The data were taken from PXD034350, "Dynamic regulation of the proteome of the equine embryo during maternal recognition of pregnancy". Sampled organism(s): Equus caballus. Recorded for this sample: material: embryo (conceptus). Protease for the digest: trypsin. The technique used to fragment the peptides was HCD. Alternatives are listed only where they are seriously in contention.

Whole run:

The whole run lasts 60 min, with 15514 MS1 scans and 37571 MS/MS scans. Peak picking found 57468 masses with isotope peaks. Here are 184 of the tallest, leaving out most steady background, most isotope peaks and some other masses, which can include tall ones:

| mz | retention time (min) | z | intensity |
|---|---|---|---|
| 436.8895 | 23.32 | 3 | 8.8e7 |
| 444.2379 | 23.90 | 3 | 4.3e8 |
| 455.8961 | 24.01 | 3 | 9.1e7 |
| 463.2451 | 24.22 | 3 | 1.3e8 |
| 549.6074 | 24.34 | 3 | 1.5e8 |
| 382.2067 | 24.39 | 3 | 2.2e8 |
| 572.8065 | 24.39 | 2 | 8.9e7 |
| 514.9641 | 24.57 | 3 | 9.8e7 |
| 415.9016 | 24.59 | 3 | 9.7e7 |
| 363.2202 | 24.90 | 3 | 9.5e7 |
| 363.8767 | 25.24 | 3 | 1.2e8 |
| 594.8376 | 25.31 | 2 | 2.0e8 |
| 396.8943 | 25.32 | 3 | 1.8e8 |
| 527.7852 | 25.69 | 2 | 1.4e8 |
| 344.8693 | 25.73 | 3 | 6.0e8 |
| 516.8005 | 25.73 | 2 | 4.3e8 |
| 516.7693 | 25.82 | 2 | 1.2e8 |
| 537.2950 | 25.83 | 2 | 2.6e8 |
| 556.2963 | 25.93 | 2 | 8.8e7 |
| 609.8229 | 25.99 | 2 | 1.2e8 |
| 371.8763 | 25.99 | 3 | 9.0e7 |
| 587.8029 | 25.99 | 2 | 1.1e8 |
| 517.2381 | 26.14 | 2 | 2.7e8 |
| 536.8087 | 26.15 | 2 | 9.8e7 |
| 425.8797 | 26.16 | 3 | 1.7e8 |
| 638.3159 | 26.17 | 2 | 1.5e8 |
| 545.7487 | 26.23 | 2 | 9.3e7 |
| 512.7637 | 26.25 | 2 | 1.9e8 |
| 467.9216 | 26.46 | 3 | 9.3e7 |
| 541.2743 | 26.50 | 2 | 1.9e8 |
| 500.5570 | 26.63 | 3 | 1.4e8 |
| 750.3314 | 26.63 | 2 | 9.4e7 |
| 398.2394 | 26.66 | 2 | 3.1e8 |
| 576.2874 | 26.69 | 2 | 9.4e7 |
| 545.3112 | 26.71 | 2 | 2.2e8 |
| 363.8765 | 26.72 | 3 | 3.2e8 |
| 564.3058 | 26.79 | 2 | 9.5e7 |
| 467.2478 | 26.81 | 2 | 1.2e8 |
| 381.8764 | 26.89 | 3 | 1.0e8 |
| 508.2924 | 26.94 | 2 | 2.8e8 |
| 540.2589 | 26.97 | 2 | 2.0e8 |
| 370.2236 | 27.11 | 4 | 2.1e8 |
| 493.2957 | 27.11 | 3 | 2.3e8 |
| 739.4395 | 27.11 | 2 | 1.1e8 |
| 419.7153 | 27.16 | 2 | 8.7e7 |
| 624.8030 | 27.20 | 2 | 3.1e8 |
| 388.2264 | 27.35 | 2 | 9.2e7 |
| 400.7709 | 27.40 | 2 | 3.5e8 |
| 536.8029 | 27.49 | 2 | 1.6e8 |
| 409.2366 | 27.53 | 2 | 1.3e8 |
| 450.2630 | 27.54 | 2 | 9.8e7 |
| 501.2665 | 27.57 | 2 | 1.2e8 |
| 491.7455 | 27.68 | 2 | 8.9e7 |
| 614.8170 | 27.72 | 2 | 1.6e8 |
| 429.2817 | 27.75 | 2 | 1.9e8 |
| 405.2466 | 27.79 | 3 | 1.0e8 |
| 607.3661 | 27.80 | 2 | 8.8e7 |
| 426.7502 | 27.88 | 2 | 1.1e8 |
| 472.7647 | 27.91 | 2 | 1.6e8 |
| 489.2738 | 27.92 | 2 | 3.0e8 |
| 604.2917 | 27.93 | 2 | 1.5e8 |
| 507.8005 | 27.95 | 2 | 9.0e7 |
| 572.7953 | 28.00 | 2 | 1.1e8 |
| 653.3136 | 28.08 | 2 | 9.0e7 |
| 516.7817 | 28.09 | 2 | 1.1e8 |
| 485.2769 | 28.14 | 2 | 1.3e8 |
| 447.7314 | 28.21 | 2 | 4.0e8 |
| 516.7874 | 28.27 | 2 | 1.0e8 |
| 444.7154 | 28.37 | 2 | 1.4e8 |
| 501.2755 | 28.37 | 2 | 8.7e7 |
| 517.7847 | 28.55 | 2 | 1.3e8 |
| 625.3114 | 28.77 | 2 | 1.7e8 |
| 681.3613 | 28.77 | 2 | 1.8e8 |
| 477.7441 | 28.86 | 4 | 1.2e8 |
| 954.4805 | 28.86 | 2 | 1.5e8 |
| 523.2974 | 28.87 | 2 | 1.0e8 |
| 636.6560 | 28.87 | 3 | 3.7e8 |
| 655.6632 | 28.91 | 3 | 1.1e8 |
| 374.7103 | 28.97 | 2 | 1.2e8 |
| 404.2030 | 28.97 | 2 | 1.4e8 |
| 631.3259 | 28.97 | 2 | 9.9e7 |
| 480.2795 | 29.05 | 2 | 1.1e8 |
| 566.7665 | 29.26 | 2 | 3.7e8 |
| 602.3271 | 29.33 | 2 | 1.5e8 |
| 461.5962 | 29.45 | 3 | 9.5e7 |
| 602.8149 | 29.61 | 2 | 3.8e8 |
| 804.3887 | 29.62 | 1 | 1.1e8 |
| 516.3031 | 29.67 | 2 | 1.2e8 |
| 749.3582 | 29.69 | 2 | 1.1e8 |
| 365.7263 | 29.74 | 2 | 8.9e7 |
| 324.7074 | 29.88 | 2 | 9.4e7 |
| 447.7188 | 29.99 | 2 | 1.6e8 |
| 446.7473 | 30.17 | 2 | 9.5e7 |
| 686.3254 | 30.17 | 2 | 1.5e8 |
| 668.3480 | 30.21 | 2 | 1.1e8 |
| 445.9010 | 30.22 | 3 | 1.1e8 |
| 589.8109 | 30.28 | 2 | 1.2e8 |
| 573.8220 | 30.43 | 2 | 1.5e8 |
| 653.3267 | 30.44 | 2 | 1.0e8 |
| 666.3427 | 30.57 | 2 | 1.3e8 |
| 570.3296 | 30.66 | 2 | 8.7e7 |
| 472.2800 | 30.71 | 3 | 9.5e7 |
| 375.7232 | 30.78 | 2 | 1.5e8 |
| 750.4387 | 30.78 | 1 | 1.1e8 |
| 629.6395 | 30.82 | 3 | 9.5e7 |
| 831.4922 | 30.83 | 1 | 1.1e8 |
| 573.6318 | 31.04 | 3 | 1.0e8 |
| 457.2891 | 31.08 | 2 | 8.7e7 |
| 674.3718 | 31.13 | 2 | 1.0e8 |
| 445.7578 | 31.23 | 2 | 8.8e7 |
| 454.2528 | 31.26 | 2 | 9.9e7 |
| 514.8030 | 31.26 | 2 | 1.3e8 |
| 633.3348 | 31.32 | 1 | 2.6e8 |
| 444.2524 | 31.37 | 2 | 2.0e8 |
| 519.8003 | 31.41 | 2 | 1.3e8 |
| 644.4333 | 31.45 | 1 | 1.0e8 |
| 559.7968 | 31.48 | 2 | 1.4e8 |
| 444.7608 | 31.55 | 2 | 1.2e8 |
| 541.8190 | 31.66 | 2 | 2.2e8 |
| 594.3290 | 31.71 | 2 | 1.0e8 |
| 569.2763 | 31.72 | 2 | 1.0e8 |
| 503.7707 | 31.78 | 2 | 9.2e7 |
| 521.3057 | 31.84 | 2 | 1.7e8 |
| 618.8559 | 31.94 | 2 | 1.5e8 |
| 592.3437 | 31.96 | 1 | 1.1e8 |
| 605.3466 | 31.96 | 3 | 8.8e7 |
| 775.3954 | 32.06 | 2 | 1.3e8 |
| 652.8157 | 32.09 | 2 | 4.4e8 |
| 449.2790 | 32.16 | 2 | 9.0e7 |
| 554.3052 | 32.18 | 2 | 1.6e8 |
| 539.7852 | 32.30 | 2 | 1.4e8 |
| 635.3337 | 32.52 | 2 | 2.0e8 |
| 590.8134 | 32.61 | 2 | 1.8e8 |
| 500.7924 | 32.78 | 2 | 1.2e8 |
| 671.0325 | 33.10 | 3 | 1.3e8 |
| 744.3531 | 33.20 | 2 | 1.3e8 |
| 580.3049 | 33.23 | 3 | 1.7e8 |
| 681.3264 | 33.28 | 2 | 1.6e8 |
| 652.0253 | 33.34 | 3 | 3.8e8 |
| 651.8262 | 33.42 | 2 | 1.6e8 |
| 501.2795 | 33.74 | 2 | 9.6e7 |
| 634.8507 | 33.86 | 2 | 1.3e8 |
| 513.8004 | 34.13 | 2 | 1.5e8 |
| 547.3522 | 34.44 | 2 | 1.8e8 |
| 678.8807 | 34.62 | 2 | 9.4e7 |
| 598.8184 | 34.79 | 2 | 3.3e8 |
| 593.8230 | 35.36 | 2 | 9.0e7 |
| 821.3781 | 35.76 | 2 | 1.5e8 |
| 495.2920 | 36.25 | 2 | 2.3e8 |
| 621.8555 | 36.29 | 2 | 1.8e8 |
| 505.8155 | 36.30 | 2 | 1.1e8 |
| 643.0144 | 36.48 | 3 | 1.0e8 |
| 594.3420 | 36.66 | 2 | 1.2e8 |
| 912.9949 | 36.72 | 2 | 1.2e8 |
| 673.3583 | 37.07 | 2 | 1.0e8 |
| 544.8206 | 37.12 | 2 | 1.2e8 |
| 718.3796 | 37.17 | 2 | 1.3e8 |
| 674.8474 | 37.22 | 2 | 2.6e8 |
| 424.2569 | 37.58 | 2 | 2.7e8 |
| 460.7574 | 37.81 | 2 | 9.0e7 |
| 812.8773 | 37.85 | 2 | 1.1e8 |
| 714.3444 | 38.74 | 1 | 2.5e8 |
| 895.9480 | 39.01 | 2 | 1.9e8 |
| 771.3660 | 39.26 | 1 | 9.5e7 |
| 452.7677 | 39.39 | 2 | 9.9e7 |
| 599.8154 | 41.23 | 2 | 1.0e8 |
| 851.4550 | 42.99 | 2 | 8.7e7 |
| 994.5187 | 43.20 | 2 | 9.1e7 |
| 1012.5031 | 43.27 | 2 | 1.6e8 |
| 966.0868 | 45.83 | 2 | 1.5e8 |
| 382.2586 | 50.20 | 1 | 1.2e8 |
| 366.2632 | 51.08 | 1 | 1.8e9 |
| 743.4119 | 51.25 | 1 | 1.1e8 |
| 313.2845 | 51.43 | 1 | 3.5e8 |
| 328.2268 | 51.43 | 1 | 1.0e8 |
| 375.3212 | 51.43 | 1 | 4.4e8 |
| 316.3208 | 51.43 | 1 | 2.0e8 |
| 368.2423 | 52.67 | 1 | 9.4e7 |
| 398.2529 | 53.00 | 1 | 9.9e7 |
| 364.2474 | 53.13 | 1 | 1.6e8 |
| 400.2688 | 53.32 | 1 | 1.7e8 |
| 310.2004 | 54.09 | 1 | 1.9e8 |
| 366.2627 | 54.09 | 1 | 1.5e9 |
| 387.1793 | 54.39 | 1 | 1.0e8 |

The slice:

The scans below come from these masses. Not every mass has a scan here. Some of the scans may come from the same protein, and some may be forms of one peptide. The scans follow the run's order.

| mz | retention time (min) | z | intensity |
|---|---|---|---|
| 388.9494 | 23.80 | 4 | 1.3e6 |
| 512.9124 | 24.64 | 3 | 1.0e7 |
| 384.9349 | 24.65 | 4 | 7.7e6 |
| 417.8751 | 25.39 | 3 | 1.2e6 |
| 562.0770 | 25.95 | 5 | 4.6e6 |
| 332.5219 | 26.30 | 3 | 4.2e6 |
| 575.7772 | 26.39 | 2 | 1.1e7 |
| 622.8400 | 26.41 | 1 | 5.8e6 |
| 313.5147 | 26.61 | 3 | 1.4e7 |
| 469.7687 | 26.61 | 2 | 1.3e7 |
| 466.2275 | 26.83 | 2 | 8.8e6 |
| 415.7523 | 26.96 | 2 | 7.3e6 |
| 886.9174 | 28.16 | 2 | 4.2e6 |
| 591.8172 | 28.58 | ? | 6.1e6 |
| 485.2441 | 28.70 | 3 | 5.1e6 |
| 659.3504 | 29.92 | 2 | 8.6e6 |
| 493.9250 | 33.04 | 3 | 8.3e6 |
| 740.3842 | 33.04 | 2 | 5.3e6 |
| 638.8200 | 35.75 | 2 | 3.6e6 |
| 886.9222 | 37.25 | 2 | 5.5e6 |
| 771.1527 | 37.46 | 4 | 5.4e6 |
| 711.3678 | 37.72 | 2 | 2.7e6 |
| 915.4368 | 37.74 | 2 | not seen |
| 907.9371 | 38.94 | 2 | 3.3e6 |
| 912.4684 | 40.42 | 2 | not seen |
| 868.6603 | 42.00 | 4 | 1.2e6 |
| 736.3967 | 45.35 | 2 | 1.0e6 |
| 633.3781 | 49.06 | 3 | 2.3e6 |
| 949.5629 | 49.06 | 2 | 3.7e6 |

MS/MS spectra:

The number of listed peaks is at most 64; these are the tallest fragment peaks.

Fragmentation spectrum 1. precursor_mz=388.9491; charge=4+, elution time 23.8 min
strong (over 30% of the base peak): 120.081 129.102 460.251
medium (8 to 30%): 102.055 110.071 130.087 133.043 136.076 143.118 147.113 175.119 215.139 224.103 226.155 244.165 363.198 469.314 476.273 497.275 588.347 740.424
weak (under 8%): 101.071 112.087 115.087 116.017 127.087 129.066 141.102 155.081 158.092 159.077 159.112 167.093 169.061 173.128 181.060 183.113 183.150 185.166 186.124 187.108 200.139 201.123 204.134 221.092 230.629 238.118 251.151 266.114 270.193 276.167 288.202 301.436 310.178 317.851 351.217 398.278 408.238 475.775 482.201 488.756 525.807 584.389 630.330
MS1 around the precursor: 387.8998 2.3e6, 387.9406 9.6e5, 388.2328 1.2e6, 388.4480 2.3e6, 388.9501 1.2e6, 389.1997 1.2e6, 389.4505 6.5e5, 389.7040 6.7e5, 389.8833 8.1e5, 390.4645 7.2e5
What it could be:
  NGKFEC[+57.0215]NLKPSTR picked at isotope +2: 80%
  N[+0.9840]GKFEC[+57.0215]NLKPSTR picked at isotope +1: 15%
The extra dalton could be deamidation or an isotope peak.
Source protein: L-threonine 3-dehydrogenase, mitochondrial (TDH, A0A9L0R4A6)
Assignments (top candidate): 460.25 y4, 120.08 F immonium, 175.12 y1, 102.06 E immonium, 133.04 C(cam) immonium, 588.35 y5, 363.20 y3, 408.24 y7 2+, 230.63 y4 2+, 276.17 y2, 158.09 y1-NH3, 112.09 R-NH3 immonium, 351.22 y6 2+

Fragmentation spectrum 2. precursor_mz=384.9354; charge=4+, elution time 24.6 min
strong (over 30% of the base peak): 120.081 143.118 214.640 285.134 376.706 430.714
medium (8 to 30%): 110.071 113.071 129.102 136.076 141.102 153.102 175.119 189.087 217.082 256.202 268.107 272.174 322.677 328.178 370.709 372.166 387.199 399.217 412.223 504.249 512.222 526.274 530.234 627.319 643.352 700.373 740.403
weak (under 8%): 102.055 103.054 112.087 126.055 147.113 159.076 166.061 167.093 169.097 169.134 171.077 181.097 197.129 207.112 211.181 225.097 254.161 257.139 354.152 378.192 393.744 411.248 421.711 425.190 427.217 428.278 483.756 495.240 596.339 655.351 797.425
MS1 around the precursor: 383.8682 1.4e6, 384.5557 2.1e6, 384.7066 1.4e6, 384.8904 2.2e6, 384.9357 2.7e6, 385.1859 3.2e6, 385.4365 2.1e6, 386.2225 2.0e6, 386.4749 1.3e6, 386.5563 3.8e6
What it could be:
  FHSASFSETDRPR: 99%
Source protein: L-threonine 3-dehydrogenase, mitochondrial (TDH, A0A9L0R4A6)
Assignments: 120.08 F immonium, 430.71 y7 2+, 285.13 b2, 214.64 y3 2+, 175.12 y1, 322.68 y5 2+, 110.07 H immonium, 272.17 y2, 387.20 y6 2+, 504.25 y8 2+, 189.09 internal SE-CO, 627.32 y5-NH3, 512.22 b5-H2O, 372.17 b3, 530.23 b5, 217.08 internal SE, 526.27 y4-NH3, 378.19 y6-H2O 2+, 421.71 y7-H2O 2+, 112.09 R-NH3 immonium, 254.16 y2-H2O, 425.19 b4-H2O, 354.15 b3-H2O, 257.14 a2, 411.25 y3-NH3, 225.10 internal HS, 495.24 y8-H2O 2+, 102.06 E immonium, 159.08 internal SA

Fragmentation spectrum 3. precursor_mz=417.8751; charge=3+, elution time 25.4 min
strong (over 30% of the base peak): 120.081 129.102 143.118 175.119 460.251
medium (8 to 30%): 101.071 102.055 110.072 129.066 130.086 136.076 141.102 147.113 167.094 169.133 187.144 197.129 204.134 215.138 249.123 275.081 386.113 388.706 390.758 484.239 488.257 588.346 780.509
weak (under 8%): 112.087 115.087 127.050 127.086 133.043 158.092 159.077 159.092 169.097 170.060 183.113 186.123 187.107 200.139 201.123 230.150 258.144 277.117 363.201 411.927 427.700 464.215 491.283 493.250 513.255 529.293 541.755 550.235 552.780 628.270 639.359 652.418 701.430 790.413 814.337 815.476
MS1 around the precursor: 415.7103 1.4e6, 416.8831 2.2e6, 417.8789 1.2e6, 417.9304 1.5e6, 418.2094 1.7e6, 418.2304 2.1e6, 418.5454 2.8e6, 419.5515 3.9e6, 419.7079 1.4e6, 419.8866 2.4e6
What it could be:
  FEC[+57.0215]NLKPSTR: 99%
Source protein: L-threonine 3-dehydrogenase, mitochondrial (TDH, A0A9L0R4A6)
Assignments: 120.08 F immonium, 460.25 y4, 175.12 y1, 588.35 y5, 249.12 a2, 488.26 y8 2+, 102.06 E immonium, 133.04 C(cam) immonium, 701.43 y6, 363.20 y3, 158.09 y1-NH3, 552.78 y9 2+, 815.48 y7, 112.09 R-NH3 immonium, 277.12 b2

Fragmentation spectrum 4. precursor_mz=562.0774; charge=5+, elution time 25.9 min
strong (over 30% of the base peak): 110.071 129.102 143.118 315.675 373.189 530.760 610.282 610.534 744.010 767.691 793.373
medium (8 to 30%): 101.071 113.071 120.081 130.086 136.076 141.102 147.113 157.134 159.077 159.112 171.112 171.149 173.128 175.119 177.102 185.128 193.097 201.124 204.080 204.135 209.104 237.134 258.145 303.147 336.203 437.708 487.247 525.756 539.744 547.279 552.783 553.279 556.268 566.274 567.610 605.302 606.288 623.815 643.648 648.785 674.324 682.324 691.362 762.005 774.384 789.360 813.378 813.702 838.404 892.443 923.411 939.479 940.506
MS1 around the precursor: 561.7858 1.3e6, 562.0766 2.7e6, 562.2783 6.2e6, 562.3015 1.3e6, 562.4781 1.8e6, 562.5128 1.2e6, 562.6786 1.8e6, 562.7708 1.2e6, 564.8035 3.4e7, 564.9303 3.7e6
What it could be:
  AVVVHAGEDDLGRGGNQASVEN[+0.9840]GNAGRR: 95%
Source protein: Superoxide dismutase [Cu-Zn] (SOD3, A0A9L0SUY6)
Assignments: 315.68 y6 2+, 143.12 a2, 767.69 y23 3+, 530.76 y10 2+, 110.07 H immonium, 373.19 y7 2+, 744.01 y22 3+, 171.11 b2, 605.30 y18 3+, 175.12 y1, 336.20 internal VVH, 437.71 y8 2+, 487.25 y9 2+, 130.09 y3 3+, 209.10 internal HA, 566.27 y11 2+, 237.13 internal VH, 159.08 internal AS, 101.07 Q immonium, 774.38 b16 2+, 813.38 y24 3+, 567.61 y17 3+, 643.65 y19 3+, 258.15 internal ASV, 838.40 b17 2+

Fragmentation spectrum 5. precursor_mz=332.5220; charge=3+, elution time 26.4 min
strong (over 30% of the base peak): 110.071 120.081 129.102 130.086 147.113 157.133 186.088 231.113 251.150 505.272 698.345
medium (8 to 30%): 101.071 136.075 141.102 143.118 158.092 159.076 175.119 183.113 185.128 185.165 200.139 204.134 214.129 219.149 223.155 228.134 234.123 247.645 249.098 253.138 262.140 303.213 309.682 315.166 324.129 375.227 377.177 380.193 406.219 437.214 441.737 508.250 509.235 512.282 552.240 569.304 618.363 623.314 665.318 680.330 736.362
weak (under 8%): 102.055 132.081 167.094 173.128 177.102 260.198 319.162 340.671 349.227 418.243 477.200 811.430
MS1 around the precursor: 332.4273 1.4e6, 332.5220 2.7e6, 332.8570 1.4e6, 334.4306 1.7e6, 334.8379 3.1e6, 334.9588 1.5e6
What it could be:
  IAIE[+57.0215]HLDK: 45%
  IAIEH[+57.0215]LDK: 30%
Positional isomers that this scan does not fully resolve.
Source protein: T-complex protein 1 subunit epsilon (CCT5, F6UH83), if the peptide is right
Assignments (top candidate): 157.13 a2, 129.10 y1-H2O, 147.11 y1, 698.35 y5, 110.07 H immonium, 130.09 y1-NH3, 437.21 internal IE[+57.0215]H, 552.24 internal E[+57.0215]HLD, 680.33 y5-H2O, 406.22 y6 2+, 512.28 y4, 262.14 y2, 185.13 b2, 375.23 y3, 508.25 internal AIE[+57.0215]H, 441.74 y7 2+, 340.67 y5-H2O 2+, 811.43 y6

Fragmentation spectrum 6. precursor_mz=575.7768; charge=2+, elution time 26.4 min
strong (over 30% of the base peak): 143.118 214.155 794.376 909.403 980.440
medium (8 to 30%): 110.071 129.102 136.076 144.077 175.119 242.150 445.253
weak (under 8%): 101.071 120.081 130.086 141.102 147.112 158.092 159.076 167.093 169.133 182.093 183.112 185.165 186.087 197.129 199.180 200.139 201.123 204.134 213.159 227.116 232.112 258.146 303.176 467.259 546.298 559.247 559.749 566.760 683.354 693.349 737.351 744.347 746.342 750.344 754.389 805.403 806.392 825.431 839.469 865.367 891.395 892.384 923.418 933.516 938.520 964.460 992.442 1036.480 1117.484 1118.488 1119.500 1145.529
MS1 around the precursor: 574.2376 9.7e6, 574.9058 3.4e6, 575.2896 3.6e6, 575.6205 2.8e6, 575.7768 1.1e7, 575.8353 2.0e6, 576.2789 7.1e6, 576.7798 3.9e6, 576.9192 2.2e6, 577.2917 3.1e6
What it could be:
  [+57.0215]-IADGYEQAAR: 75%
Source protein: T-complex protein 1 subunit epsilon (CCT5, F6UH83), if the peptide is right
Assignments: 143.12 a1, 909.40 y8, 980.44 y9, 794.38 y7, 214.16 a2, 175.12 y1, 136.08 Y immonium, 445.25 y4, 242.15 b2, 158.09 y1-NH3, 101.07 Q immonium, 559.25 b5-H2O, 737.35 y6, 891.40 y8-H2O, 892.38 y8-NH3

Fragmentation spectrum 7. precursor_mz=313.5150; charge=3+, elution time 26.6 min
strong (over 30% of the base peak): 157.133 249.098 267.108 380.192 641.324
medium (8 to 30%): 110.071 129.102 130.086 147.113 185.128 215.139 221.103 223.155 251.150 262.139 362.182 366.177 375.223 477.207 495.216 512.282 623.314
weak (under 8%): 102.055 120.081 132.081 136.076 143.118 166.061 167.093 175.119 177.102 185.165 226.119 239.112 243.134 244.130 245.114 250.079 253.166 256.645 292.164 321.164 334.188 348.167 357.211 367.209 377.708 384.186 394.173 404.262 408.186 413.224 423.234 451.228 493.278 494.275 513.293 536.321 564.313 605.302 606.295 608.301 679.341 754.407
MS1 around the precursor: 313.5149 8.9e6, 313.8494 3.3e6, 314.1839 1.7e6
What it could be:
  IAIEHLDK: 99%
Source protein: T-complex protein 1 subunit epsilon (CCT5, F6UH83)
Assignments: 157.13 a2, 641.32 y5, 267.11 internal EH, 380.19 internal IEH, 249.10 internal EH-H2O, 375.22 y3, 512.28 y4, 623.31 y5-H2O, 251.15 internal HL, 110.07 H immonium, 147.11 y1, 262.14 y2, 185.13 b2, 129.10 y1-H2O, 130.09 y1-NH3, 495.22 internal EHLD, 362.18 internal IEH-H2O, 223.16 internal HL-CO, 366.18 internal HLD, 215.14 internal IE-CO, 377.71 y6 2+, 256.65 y4 2+, 754.41 y6, 451.23 internal AIEH, 494.28 y4-H2O, 243.13 internal IE, 413.22 y7 2+, 239.11 internal EH-CO, 321.16 y5 2+, 564.31 b5, 493.28 internal IEHL, 357.21 y3-H2O, 244.13 y2-H2O, 102.06 E immonium, 245.11 y2-NH3, 536.32 a5

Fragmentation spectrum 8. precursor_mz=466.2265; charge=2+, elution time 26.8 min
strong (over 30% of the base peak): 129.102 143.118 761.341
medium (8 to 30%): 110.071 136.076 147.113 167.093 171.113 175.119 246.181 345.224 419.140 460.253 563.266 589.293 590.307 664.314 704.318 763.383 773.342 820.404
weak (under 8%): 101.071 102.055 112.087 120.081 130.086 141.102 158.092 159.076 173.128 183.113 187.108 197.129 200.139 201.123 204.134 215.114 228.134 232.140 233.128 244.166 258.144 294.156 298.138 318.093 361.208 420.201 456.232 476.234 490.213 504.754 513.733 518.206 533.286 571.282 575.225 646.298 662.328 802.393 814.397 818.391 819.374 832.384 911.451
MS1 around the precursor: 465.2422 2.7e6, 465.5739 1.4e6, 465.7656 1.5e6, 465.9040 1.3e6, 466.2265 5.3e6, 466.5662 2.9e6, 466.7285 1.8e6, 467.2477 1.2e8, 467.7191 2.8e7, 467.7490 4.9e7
What it could be:
  [+57.0215]-IGDEDIGR: 85%
Source protein: Peptidyl-prolyl cis-trans isomerase (PPIB, A5YBL8)
Assignments: 143.12 a1, 761.34 y7, 345.22 y3, 175.12 y1, 589.29 y5, 704.32 y6, 171.11 b1, 460.25 y4, 232.14 y2, 158.09 y1-NH3, 571.28 y5-H2O, 200.14 a2, 102.06 E immonium, 215.11 y2-NH3, 228.13 b2, 112.09 R-NH3 immonium

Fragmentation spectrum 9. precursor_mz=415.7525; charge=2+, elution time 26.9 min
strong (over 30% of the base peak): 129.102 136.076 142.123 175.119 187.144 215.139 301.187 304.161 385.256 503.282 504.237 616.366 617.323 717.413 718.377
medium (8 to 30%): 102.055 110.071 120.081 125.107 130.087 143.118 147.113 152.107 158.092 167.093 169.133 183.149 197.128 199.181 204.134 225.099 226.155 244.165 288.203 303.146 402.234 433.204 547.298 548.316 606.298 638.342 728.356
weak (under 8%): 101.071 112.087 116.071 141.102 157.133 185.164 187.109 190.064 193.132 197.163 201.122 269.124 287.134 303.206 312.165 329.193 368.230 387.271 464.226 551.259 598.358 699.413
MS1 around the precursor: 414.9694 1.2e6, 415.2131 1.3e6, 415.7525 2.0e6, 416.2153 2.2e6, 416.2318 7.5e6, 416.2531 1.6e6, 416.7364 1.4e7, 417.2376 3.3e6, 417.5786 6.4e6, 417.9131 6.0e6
What it could be:
  ITITTGPK: 99%
Source protein: Fatty acid-binding protein, liver (FABP1, F6UL59)
Assignments: 187.14 a2, 717.41 y7, 616.37 y6, 301.19 y3, 215.14 b2, 503.28 y5, 129.10 y1-H2O, 197.13 b2-H2O, 402.23 y4, 244.17 y2, 147.11 y1, 226.16 y2-H2O, 130.09 y1-NH3, 598.36 y6-H2O

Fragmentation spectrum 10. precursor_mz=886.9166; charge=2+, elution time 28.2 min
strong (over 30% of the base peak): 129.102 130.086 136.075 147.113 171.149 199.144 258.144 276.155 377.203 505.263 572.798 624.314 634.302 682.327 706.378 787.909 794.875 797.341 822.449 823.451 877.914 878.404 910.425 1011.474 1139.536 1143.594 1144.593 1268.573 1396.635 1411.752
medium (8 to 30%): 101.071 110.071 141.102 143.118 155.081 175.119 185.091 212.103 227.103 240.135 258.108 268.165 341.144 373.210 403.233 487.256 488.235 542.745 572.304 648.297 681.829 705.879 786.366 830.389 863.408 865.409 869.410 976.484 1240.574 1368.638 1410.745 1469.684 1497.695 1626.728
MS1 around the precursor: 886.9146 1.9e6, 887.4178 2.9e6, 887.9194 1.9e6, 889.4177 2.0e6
What it could be:
  [+42.0106]-AAPEDRDLTQEQTEK: 99%
Source protein: FAS-associated factor 2 (FAF2, A0A9L0QZW6)
Assignments: 129.10 y1-H2O, 878.40 precursor-NH3 2+, 377.20 y3, 147.11 y1, 1268.57 b11, 794.88 y13 2+, 258.14 y2-H2O, 877.91 precursor-H2O 2+, 624.31 y10 2+, 1139.54 b10, 910.43 b8, 276.16 y2, 1396.64 b12, 130.09 y1-NH3, 1011.47 b9, 797.34 b7, 505.26 y4, 634.30 y5, 682.33 y11 2+ M+1, 1240.57 a11, 1626.73 b14, 488.24 y4-NH3, 830.39 y14 2+, 786.37 y13-NH3 2+, 185.09 b2, 863.41 y7, 101.07 Q immonium, 258.11 internal QE, 1497.70 b13, 681.83 y11 2+, 1368.64 a12, 487.26 y4-H2O, 976.48 y8, 1469.68 a13, 227.10 internal PE

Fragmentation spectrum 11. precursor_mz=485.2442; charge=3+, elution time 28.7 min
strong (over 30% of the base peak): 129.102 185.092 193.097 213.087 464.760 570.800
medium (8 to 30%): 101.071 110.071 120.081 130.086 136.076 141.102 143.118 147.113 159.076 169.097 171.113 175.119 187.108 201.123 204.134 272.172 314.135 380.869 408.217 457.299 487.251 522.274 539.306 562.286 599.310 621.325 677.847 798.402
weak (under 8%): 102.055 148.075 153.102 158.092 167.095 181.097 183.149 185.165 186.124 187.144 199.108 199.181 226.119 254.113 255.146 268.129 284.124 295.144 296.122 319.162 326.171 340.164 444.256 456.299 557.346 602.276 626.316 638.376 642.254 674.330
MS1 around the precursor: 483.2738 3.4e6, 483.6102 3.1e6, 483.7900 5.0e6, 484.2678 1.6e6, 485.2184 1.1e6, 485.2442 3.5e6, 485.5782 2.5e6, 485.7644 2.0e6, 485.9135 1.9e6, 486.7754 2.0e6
What it could be:
  DPTPDLC[+57.0215]VQRPR: 99%
Source protein: L-threonine 3-dehydrogenase, mitochondrial (TDH, A0A9L0R4A6)
Assignments: 570.80 y9 2+, 464.76 y7 2+, 213.09 b2, 185.09 a2, 522.27 y8 2+, 272.17 y2, 175.12 y1, 621.33 y10 2+, 314.14 b3, 380.87 y9 3+, 171.11 internal PT-CO, 798.40 y6-NH3, 562.29 y9-NH3 2+, 408.22 y6 2+, 101.07 Q immonium, 539.31 y4-NH3, 296.12 b3-H2O, 199.11 internal PT, 638.38 y5-NH3, 158.09 y1-NH3, 255.15 y2-NH3, 181.10 internal PT-H2O, 326.17 internal PDL

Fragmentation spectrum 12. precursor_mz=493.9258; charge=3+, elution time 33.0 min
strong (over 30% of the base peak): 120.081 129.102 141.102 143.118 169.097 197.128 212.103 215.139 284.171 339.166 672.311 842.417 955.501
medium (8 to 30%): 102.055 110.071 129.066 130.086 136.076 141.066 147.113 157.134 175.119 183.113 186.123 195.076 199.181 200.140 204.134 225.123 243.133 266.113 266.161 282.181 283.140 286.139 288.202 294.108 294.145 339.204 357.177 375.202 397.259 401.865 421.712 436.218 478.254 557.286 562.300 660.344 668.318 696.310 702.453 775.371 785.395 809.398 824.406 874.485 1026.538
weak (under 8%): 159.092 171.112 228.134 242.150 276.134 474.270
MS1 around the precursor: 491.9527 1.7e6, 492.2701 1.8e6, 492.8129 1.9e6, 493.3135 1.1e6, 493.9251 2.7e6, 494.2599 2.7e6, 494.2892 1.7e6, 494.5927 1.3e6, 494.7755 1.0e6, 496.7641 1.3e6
What it could be:
  ELNPALGIDC[+57.0215]LHK: 99%
Source protein: T-complex protein 1 subunit epsilon (CCT5, F6UH83)
Assignments: 842.42 y7, 215.14 a2, 169.10 internal PA, 141.10 internal PA-CO, 955.50 y8, 672.31 y5, 284.17 y2, 143.12 internal LG-CO, 339.17 b3-H2O, 129.10 y1-H2O, 212.10 internal NP, 225.12 b2-H2O, 562.30 y10 2+, 110.07 H immonium, 147.11 y1, 1026.54 y9, 557.29 y4, 266.16 y2-H2O, 283.14 internal NPA, 421.71 y7 2+, 243.13 b2, 282.18 internal PAL, 785.40 y6, 130.09 y1-NH3, 102.06 a1, 478.25 y8 2+, 375.20 y10 3+, 436.22 b4-H2O, 286.14 internal GID, 339.20 internal PALG, 824.41 y7-H2O, 200.14 internal LN-CO, 397.26 y3, 357.18 b3, 228.13 internal LN, 171.11 internal LG, 242.15 internal ALG

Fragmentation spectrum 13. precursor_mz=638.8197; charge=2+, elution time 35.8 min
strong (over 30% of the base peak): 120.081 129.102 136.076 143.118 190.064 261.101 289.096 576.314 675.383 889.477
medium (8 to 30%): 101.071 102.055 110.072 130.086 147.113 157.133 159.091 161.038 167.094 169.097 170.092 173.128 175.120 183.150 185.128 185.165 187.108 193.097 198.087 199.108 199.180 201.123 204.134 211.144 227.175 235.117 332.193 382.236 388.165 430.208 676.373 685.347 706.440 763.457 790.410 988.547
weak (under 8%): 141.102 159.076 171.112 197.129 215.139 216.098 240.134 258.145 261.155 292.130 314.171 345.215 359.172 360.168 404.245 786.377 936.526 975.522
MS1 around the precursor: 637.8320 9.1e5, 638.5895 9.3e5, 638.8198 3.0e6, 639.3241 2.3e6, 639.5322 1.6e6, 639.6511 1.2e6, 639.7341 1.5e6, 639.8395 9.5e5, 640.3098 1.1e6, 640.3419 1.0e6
What it could be:
  [+57.0215]-C[+57.0215]AVVDVPFGGAK: 65%
Source protein: Glutamate dehydrogenase 1, mitochondrial (GLUD1, A0A9L0TIU4), if the peptide is right
Assignments: 576.31 y6, 289.10 b2, 261.10 a2, 129.10 y1-H2O, 143.12 internal AV-CO, 120.08 F immonium, 889.48 y9, 190.06 a1, 675.38 y7, 988.55 y10, 790.41 y8, 147.11 y1, 130.09 y1-NH3, 388.17 b3, 332.19 y4, 430.21 internal PFGGA, 201.12 y2-NH3, 197.13 internal VP, 314.17 internal VVD, 258.15 y3-NH3, 171.11 internal AV, 359.17 internal PFGG, 360.17 a3

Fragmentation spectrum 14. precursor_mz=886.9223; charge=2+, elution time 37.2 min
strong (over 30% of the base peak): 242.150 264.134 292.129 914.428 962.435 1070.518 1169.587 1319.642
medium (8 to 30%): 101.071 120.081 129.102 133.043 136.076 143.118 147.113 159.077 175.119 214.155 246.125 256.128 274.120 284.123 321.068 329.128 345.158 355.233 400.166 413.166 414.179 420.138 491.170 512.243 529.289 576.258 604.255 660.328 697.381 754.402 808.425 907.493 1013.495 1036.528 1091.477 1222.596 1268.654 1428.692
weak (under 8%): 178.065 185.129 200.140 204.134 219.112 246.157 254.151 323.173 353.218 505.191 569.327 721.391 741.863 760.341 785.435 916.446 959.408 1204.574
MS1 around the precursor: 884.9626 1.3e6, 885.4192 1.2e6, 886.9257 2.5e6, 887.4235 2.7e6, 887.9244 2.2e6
What it could be:
  LAC[+57.0215]C[+57.0215]VVGVC[+57.0215]GPAPWAR: 99%
Source protein: Superoxide dismutase [Cu-Zn] (SOD3, A0A9L0SUY6)
Assignments: 1070.52 y10, 1169.59 y11, 914.43 y8, 754.40 y7, 529.29 y4, 420.14 internal C[+57.0215]C[+57.0215]V, 345.16 b3, 175.12 y1, 133.04 C(cam) immonium, 355.23 internal VVGV, 1013.50 y9, 1268.65 y12, 1428.69 y13, 697.38 y6, 604.26 b5, 414.18 internal VC[+57.0215]GP, 491.17 internal AC[+57.0215]C[+57.0215]V, 505.19 b4, 246.16 y2, 760.34 b7, 185.13 b2, 323.17 internal GPAP

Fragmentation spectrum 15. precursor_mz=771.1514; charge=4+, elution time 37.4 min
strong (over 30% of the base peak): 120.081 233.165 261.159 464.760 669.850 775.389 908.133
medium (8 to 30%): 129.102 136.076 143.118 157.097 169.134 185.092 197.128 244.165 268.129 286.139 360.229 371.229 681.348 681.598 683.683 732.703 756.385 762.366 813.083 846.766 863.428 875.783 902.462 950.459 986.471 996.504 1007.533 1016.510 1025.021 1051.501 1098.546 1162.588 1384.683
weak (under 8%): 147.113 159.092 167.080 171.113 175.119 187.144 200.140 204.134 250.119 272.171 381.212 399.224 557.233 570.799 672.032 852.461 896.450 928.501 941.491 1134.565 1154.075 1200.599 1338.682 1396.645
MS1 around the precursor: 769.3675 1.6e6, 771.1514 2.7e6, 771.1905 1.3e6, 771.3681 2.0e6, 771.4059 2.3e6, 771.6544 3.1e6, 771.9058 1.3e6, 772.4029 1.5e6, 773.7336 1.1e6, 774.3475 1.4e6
Relative to scan 11, the neutral mass is about 1627.87 Da heavier. The peaks in common include that scan's y1, y2, y7 2+ and y9 2+.
What it could be:
  LFVPSTIGAFGPTSPRDPTPDLC[+57.0215]VQRPR: 99%
Source protein: L-threonine 3-dehydrogenase, mitochondrial (TDH, A0A9L0R4A6)
Assignments: 261.16 b2, 669.85 y11 2+, 233.17 a2, 775.39 y21 3+, 908.13 y25 3+, 464.76 y7 2+, 120.08 F immonium, 268.13 internal PST-H2O, 813.08 y22 3+, 286.14 internal PST, 732.70 y19 3+, 846.77 y23 3+, 875.78 y24 3+, 1162.59 y21 2+, 683.68 y18 3+, 1025.02 y18 2+, 185.09 internal PS, 756.39 y20 3+, 143.12 internal IG-CO, 1098.55 y19 2+, 1016.51 y18-NH3 2+, 996.50 y17 2+, 681.60 y25 4+ M+1, 681.35 y25 4+, 197.13 internal VP, 169.13 internal VP-CO, 157.10 internal PS-CO, 360.23 b3, 167.08 internal PS-H2O, 175.12 y1, 272.17 y2, 1338.68 y11, 1154.08 y21-NH3 2+, 570.80 y9 2+, 399.22 internal PSTI, 928.50 y7, 171.11 internal IG

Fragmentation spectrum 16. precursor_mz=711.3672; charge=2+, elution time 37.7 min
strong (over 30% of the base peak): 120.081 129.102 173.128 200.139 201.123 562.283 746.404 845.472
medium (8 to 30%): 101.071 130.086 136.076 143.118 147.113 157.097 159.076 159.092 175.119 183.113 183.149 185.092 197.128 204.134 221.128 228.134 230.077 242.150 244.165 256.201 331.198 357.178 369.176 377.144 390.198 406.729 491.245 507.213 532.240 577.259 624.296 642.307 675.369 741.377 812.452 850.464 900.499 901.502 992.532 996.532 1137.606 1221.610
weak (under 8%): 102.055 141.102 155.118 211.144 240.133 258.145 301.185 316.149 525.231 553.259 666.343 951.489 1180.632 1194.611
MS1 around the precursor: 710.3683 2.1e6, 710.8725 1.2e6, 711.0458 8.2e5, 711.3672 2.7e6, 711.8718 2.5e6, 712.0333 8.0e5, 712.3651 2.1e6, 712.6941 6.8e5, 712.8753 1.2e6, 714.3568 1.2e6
What it could be:
  TVDNFVALATGE[+57.0215]K: 65%
Source protein: Peptidyl-prolyl cis-trans isomerase (PPIB, A5YBL8), if the peptide is right
Assignments: 173.13 a2, 746.40 y7, 201.12 b2, 845.47 y8, 120.08 F immonium, 562.28 y5, 129.10 y1-H2O, 491.25 y4, 675.37 y6, 1221.61 y11, 390.20 y3, 159.08 internal TG, 147.11 y1, 230.08 internal DN, 992.53 y9, 377.14 internal DNF, 130.09 y1-NH3, 183.11 b2-H2O, 577.26 b5, 316.15 b3

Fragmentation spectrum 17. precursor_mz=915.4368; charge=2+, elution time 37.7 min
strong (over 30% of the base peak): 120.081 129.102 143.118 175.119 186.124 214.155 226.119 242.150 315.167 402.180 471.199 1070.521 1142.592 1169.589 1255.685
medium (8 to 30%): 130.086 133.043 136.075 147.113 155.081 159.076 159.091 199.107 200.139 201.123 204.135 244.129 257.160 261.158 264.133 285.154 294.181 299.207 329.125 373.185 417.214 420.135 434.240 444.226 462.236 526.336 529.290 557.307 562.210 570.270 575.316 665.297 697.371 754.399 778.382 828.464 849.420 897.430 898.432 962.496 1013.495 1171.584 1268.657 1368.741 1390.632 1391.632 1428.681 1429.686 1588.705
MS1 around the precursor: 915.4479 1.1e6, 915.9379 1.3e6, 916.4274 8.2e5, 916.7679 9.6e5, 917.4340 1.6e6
Compared with scan 14, this peptide measures about 57.03 Da heavier. The peaks in common include scan 14's y4, y6, y7, y9, y10, y11, y12 and y13. Moved by the same mass: scan 14's b2 to 242.15, b3 to 402.18, b4 to 562.21.
What it could be:
  [+57.0215]-LAC[+57.0215]C[+57.0215]VVGVC[+57.0215]GPAPWAR: 60%
Source protein: Superoxide dismutase [Cu-Zn] (SOD3, A0A9L0SUY6), if the peptide is right
Assignments: 1070.52 y10, 143.12 a1, 1169.59 y11, 226.12 internal GPA, 242.15 b2, 214.16 a2, 175.12 y1, 402.18 b3, 529.29 y4, 754.40 y7, 562.21 b4, 1268.66 y12, 1429.69 y13 M+1, 159.09 W immonium, 133.04 C(cam) immonium, 1013.50 y9, 898.43 b8-H2O, 1428.68 y13, 420.14 internal C[+57.0215]C[+57.0215]V, 1588.71 y14, 697.37 y6

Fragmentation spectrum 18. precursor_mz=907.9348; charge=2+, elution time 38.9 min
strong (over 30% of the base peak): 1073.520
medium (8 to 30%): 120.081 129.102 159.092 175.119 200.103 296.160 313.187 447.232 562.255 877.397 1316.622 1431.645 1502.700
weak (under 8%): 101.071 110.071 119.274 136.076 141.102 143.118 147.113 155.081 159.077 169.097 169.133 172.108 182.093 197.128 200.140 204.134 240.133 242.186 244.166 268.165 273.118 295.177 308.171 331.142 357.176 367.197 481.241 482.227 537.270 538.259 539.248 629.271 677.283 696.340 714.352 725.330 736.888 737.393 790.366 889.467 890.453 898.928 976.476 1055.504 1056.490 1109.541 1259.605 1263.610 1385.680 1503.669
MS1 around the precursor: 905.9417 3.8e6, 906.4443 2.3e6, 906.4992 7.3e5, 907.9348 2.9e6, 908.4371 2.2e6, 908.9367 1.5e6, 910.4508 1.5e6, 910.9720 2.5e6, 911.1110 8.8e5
What it could be:
  QAIADGWPVSLDDSNAR: 99%
Source protein: L-threonine 3-dehydrogenase, mitochondrial (TDH, A0A9L0R4A6)
Assignments: 1073.52 y10, 1316.62 y12, 447.23 y4, 313.19 b3, 200.10 b2, 296.16 b3-NH3, 877.40 y8, 562.26 y5, 1502.70 y14, 1431.65 y13, 175.12 y1, 159.09 W immonium, 481.24 b5-H2O, 182.09 b2-H2O, 1259.61 y11, 976.48 y9, 898.93 precursor-H2O 2+, 172.11 a2, 169.13 internal PV-CO, 1055.50 y10-H2O, 367.20 b4-NH3, 101.07 a1, 538.26 b6-H2O, 197.13 internal PV, 482.23 b5-NH3, 539.25 b6-NH3, 790.37 y7, 295.18 b3-H2O, 677.28 y6, 357.18 internal IADG, 1056.49 y10-NH3, 725.33 b7-NH3, 537.27 y10 2+, 273.12 internal SNA

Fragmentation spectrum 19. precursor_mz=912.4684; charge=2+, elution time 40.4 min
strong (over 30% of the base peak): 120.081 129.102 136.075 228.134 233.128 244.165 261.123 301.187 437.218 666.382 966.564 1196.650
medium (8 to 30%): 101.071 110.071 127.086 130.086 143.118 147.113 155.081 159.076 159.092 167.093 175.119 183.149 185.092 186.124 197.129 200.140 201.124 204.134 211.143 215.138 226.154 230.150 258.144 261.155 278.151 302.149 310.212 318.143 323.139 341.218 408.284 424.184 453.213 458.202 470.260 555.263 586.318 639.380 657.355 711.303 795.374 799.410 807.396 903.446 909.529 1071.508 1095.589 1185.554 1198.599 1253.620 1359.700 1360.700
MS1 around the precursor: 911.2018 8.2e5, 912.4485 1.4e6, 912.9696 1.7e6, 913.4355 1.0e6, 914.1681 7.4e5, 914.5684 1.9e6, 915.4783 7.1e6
What it could be:
  FGPYYTEPVIAGLD[+57.0215]PK: 70%
Source protein: Proteasome subunit beta (PSMB3, A0A9L0RCS2), if the peptide is right
Assignments: 129.10 y1-H2O, 120.08 F immonium, 136.08 Y immonium, 966.56 y9, 244.17 y2, 1196.65 y11, 657.36 y6, 226.15 y2-H2O, 318.14 internal GPY, 147.11 y1, 1360.70 y12 M+1, 302.15 b3, 586.32 y5, 310.21 internal PVI, 424.18 internal PYY, 1095.59 y10, 1359.70 y12, 711.30 b6-H2O, 130.09 y1-NH3, 341.22 internal VIAG, 903.45 precursor-H2O 2+

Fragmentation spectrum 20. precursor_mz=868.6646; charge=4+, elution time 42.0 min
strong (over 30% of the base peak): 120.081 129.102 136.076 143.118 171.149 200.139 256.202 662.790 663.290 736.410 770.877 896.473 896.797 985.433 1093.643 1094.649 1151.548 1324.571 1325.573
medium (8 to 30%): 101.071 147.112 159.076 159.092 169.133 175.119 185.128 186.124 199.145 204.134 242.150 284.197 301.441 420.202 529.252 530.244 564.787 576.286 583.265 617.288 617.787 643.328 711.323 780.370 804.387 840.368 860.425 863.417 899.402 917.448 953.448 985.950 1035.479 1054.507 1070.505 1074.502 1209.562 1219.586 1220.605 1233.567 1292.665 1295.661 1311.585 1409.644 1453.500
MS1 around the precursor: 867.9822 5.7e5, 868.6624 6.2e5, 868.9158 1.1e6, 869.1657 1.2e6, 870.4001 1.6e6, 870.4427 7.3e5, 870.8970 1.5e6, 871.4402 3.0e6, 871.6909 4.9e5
What it could be: not identified

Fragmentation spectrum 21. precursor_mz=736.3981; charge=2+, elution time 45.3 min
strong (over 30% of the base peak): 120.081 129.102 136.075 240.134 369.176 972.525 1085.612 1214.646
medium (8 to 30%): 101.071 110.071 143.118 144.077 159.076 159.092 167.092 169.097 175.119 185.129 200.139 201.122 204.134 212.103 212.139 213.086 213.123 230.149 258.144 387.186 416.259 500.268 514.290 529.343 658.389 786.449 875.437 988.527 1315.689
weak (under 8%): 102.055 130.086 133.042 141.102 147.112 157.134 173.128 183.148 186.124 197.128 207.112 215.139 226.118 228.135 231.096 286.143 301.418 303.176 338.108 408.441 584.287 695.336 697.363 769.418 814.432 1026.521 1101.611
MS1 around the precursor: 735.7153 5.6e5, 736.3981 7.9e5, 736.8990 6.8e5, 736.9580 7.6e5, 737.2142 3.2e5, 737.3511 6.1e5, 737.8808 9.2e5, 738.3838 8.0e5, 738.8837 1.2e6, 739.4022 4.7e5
What it could be:
  [+57.0215]-VTEIWQELLQR: 80%
Source protein: Superoxide dismutase [Cu-Zn] (SOD3, A0A9L0SUY6), if the peptide is right
Assignments: 129.10 a1, 972.53 y7, 1214.65 y9, 369.18 b3-H2O, 240.13 b2-H2O, 1085.61 y8, 786.45 y6, 175.12 y1, 258.14 b2, 1315.69 y10, 387.19 b3, 658.39 y5, 230.15 a2, 416.26 y3, 529.34 y4, 159.09 W immonium, 500.27 b4, 101.07 Q immonium, 213.09 internal TE-H2O, 102.06 E immonium, 303.18 y2, 769.42 y6-NH3, 231.10 internal TE

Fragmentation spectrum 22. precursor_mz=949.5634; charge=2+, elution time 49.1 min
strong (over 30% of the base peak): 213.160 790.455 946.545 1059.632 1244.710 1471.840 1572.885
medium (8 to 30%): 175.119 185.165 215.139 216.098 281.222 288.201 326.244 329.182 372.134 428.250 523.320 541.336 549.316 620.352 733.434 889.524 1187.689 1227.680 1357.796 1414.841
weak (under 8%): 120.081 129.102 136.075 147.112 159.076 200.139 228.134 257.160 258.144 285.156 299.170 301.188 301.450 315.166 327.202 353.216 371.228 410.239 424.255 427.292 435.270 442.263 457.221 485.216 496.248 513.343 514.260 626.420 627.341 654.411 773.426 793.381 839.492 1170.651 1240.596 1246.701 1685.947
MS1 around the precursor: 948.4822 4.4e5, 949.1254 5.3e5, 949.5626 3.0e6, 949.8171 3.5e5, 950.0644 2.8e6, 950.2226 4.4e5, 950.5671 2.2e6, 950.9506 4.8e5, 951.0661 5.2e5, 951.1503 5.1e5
What it could be:
  VLITGGLGQLGVGLANFLR: 99%
Source protein: L-threonine 3-dehydrogenase, mitochondrial (TDH, A0A9L0R4A6)
Assignments: 946.55 y9, 1244.71 y12, 790.46 y7, 213.16 b2, 1059.63 y10, 1471.84 y15, 1572.89 y16, 185.17 a2, 620.35 y5, 175.12 y1, 1187.69 y11, 889.52 y8, 541.34 b6, 329.18 internal ITGG, 1357.80 y13, 549.32 y4, 215.14 internal IT, 326.24 b3, 733.43 y6, 216.10 internal TGG, 523.32 b6-H2O, 288.20 y2, 1227.68 y12-NH3, 120.08 F immonium, 513.34 a6, 427.29 b4, 435.27 y3, 626.42 a7, 839.49 b9, 327.20 internal LGVG, 159.08 internal TG, 299.17 internal LGQ, 773.43 y7-NH3, 285.16 internal GGLG, 654.41 b7, 228.13 internal GGL, 1170.65 y11-NH3

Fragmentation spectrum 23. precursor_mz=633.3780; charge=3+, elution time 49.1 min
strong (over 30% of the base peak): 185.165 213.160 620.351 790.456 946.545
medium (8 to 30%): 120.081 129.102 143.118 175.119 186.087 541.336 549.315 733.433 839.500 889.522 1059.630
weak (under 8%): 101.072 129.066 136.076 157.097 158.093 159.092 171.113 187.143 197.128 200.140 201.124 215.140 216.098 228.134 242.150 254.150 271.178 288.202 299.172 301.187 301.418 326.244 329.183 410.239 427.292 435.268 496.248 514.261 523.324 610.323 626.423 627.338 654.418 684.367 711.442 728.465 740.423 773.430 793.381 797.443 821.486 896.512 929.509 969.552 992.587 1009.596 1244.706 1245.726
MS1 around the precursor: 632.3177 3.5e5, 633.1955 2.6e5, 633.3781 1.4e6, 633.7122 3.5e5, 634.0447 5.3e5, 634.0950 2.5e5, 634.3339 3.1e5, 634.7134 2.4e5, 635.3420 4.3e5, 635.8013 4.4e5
The same neutral mass as scan 22, in a different charge state and at about the same time. Shared peaks include scan 22's y4, y5, y6, y7, y8, y9, y10 and y12.
What it could be:
  VLITGGLGQLGVGLANFLR: 99%
Source protein: L-threonine 3-dehydrogenase, mitochondrial (TDH, A0A9L0R4A6)
Assignments: 790.46 y7, 946.55 y9, 620.35 y5, 213.16 b2, 185.17 a2, 733.43 y6, 549.32 y4, 175.12 y1, 889.52 y8, 129.10 internal GV-CO, 1059.63 y10, 839.50 b9, 143.12 internal GL-CO, 120.08 F immonium, 186.09 internal GQ, 541.34 b6, 654.42 b7, 435.27 y3, 299.17 internal LGQ, 1009.60 b11, 326.24 b3, 329.18 internal ITGG, 288.20 y2, 171.11 internal GL, 216.10 internal TGG, 1244.71 y12, 821.49 b9-H2O, 215.14 internal IT, 158.09 y1-NH3, 228.13 internal GGL, 773.43 y7-NH3, 523.32 b6-H2O, 271.18 y2-NH3, 427.29 b4, 711.44 b8, 242.15 internal QL, 101.07 Q immonium, 157.10 internal GV, 197.13 internal IT-H2O, 187.14 internal IT-CO, 626.42 a7

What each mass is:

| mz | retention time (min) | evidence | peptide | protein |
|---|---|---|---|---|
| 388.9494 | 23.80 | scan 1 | NGKFEC[+57.0215]NLKPSTR picked at isotope +2 (uncertain) | TDH |
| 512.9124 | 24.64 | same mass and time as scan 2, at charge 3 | FHSASFSETDRPR | TDH |
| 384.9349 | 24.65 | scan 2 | FHSASFSETDRPR | TDH |
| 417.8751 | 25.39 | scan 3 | FEC[+57.0215]NLKPSTR | TDH |
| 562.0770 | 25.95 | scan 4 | AVVVHAGEDDLGRGGNQASVEN[+0.9840]GNAGRR | SOD3 |
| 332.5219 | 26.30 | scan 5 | IAIE[+57.0215]HLDK (only a guess) | CCT5, if the peptide is right |
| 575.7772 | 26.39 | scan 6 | [+57.0215]-IADGYEQAAR (uncertain) | CCT5, if the peptide is right |
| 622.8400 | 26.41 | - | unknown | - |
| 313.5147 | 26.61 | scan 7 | IAIEHLDK | CCT5 |
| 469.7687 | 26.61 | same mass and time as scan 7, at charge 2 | IAIEHLDK | CCT5 |
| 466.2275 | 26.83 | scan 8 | [+57.0215]-IGDEDIGR | PPIB |
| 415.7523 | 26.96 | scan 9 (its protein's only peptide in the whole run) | ITITTGPK | FABP1 (rests on one peptide) |
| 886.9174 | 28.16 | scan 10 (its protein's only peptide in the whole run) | [+42.0106]-AAPEDRDLTQEQTEK | FAF2 (rests on one peptide) |
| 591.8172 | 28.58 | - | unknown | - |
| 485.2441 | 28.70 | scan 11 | DPTPDLC[+57.0215]VQRPR | TDH |
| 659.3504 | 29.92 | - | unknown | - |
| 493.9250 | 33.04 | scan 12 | ELNPALGIDC[+57.0215]LHK | CCT5 |
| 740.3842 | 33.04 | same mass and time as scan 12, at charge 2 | ELNPALGIDC[+57.0215]LHK | CCT5 |
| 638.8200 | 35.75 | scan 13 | [+57.0215]-C[+57.0215]AVVDVPFGGAK (uncertain) | GLUD1, if the peptide is right |
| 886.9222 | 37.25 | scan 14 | LAC[+57.0215]C[+57.0215]VVGVC[+57.0215]GPAPWAR | SOD3 |
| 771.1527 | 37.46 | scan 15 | LFVPSTIGAFGPTSPRDPTPDLC[+57.0215]VQRPR | TDH |
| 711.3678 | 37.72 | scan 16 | TVDNFVALATGE[+57.0215]K (uncertain) | PPIB, if the peptide is right |
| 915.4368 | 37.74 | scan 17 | [+57.0215]-LAC[+57.0215]C[+57.0215]VVGVC[+57.0215]GPAPWAR (uncertain) | SOD3, if the peptide is right |
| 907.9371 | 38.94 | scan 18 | QAIADGWPVSLDDSNAR | TDH |
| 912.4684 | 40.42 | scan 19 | FGPYYTEPVIAGLD[+57.0215]PK (uncertain) | PSMB3, if the peptide is right |
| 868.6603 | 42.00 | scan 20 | unknown | - |
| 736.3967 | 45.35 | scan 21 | [+57.0215]-VTEIWQELLQR (uncertain) | SOD3, if the peptide is right |
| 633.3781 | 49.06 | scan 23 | VLITGGLGQLGVGLANFLR | TDH |
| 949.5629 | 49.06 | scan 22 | VLITGGLGQLGVGLANFLR | TDH |

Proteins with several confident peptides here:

- Scans 1, 2, 3, 11, 15, 18, 22 and 23: 7 peptides of L-threonine 3-dehydrogenase, mitochondrial (TDH, A0A9L0R4A6). These scans cover residues 45-76, 165-192, 250-262 and 325-341 of its 373 residues.
- Scans 4 and 14: 2 peptides of Superoxide dismutase [Cu-Zn] (SOD3, A0A9L0SUY6). These scans cover residues 233-276 of its 296 residues. Scans 17 and 21 may belong here too.
- Scans 7 and 12: 2 peptides of T-complex protein 1 subunit epsilon (CCT5, F6UH83). These scans cover residues 143-150 and 484-496 of its 541 residues. Scans 5 and 6 may belong here too.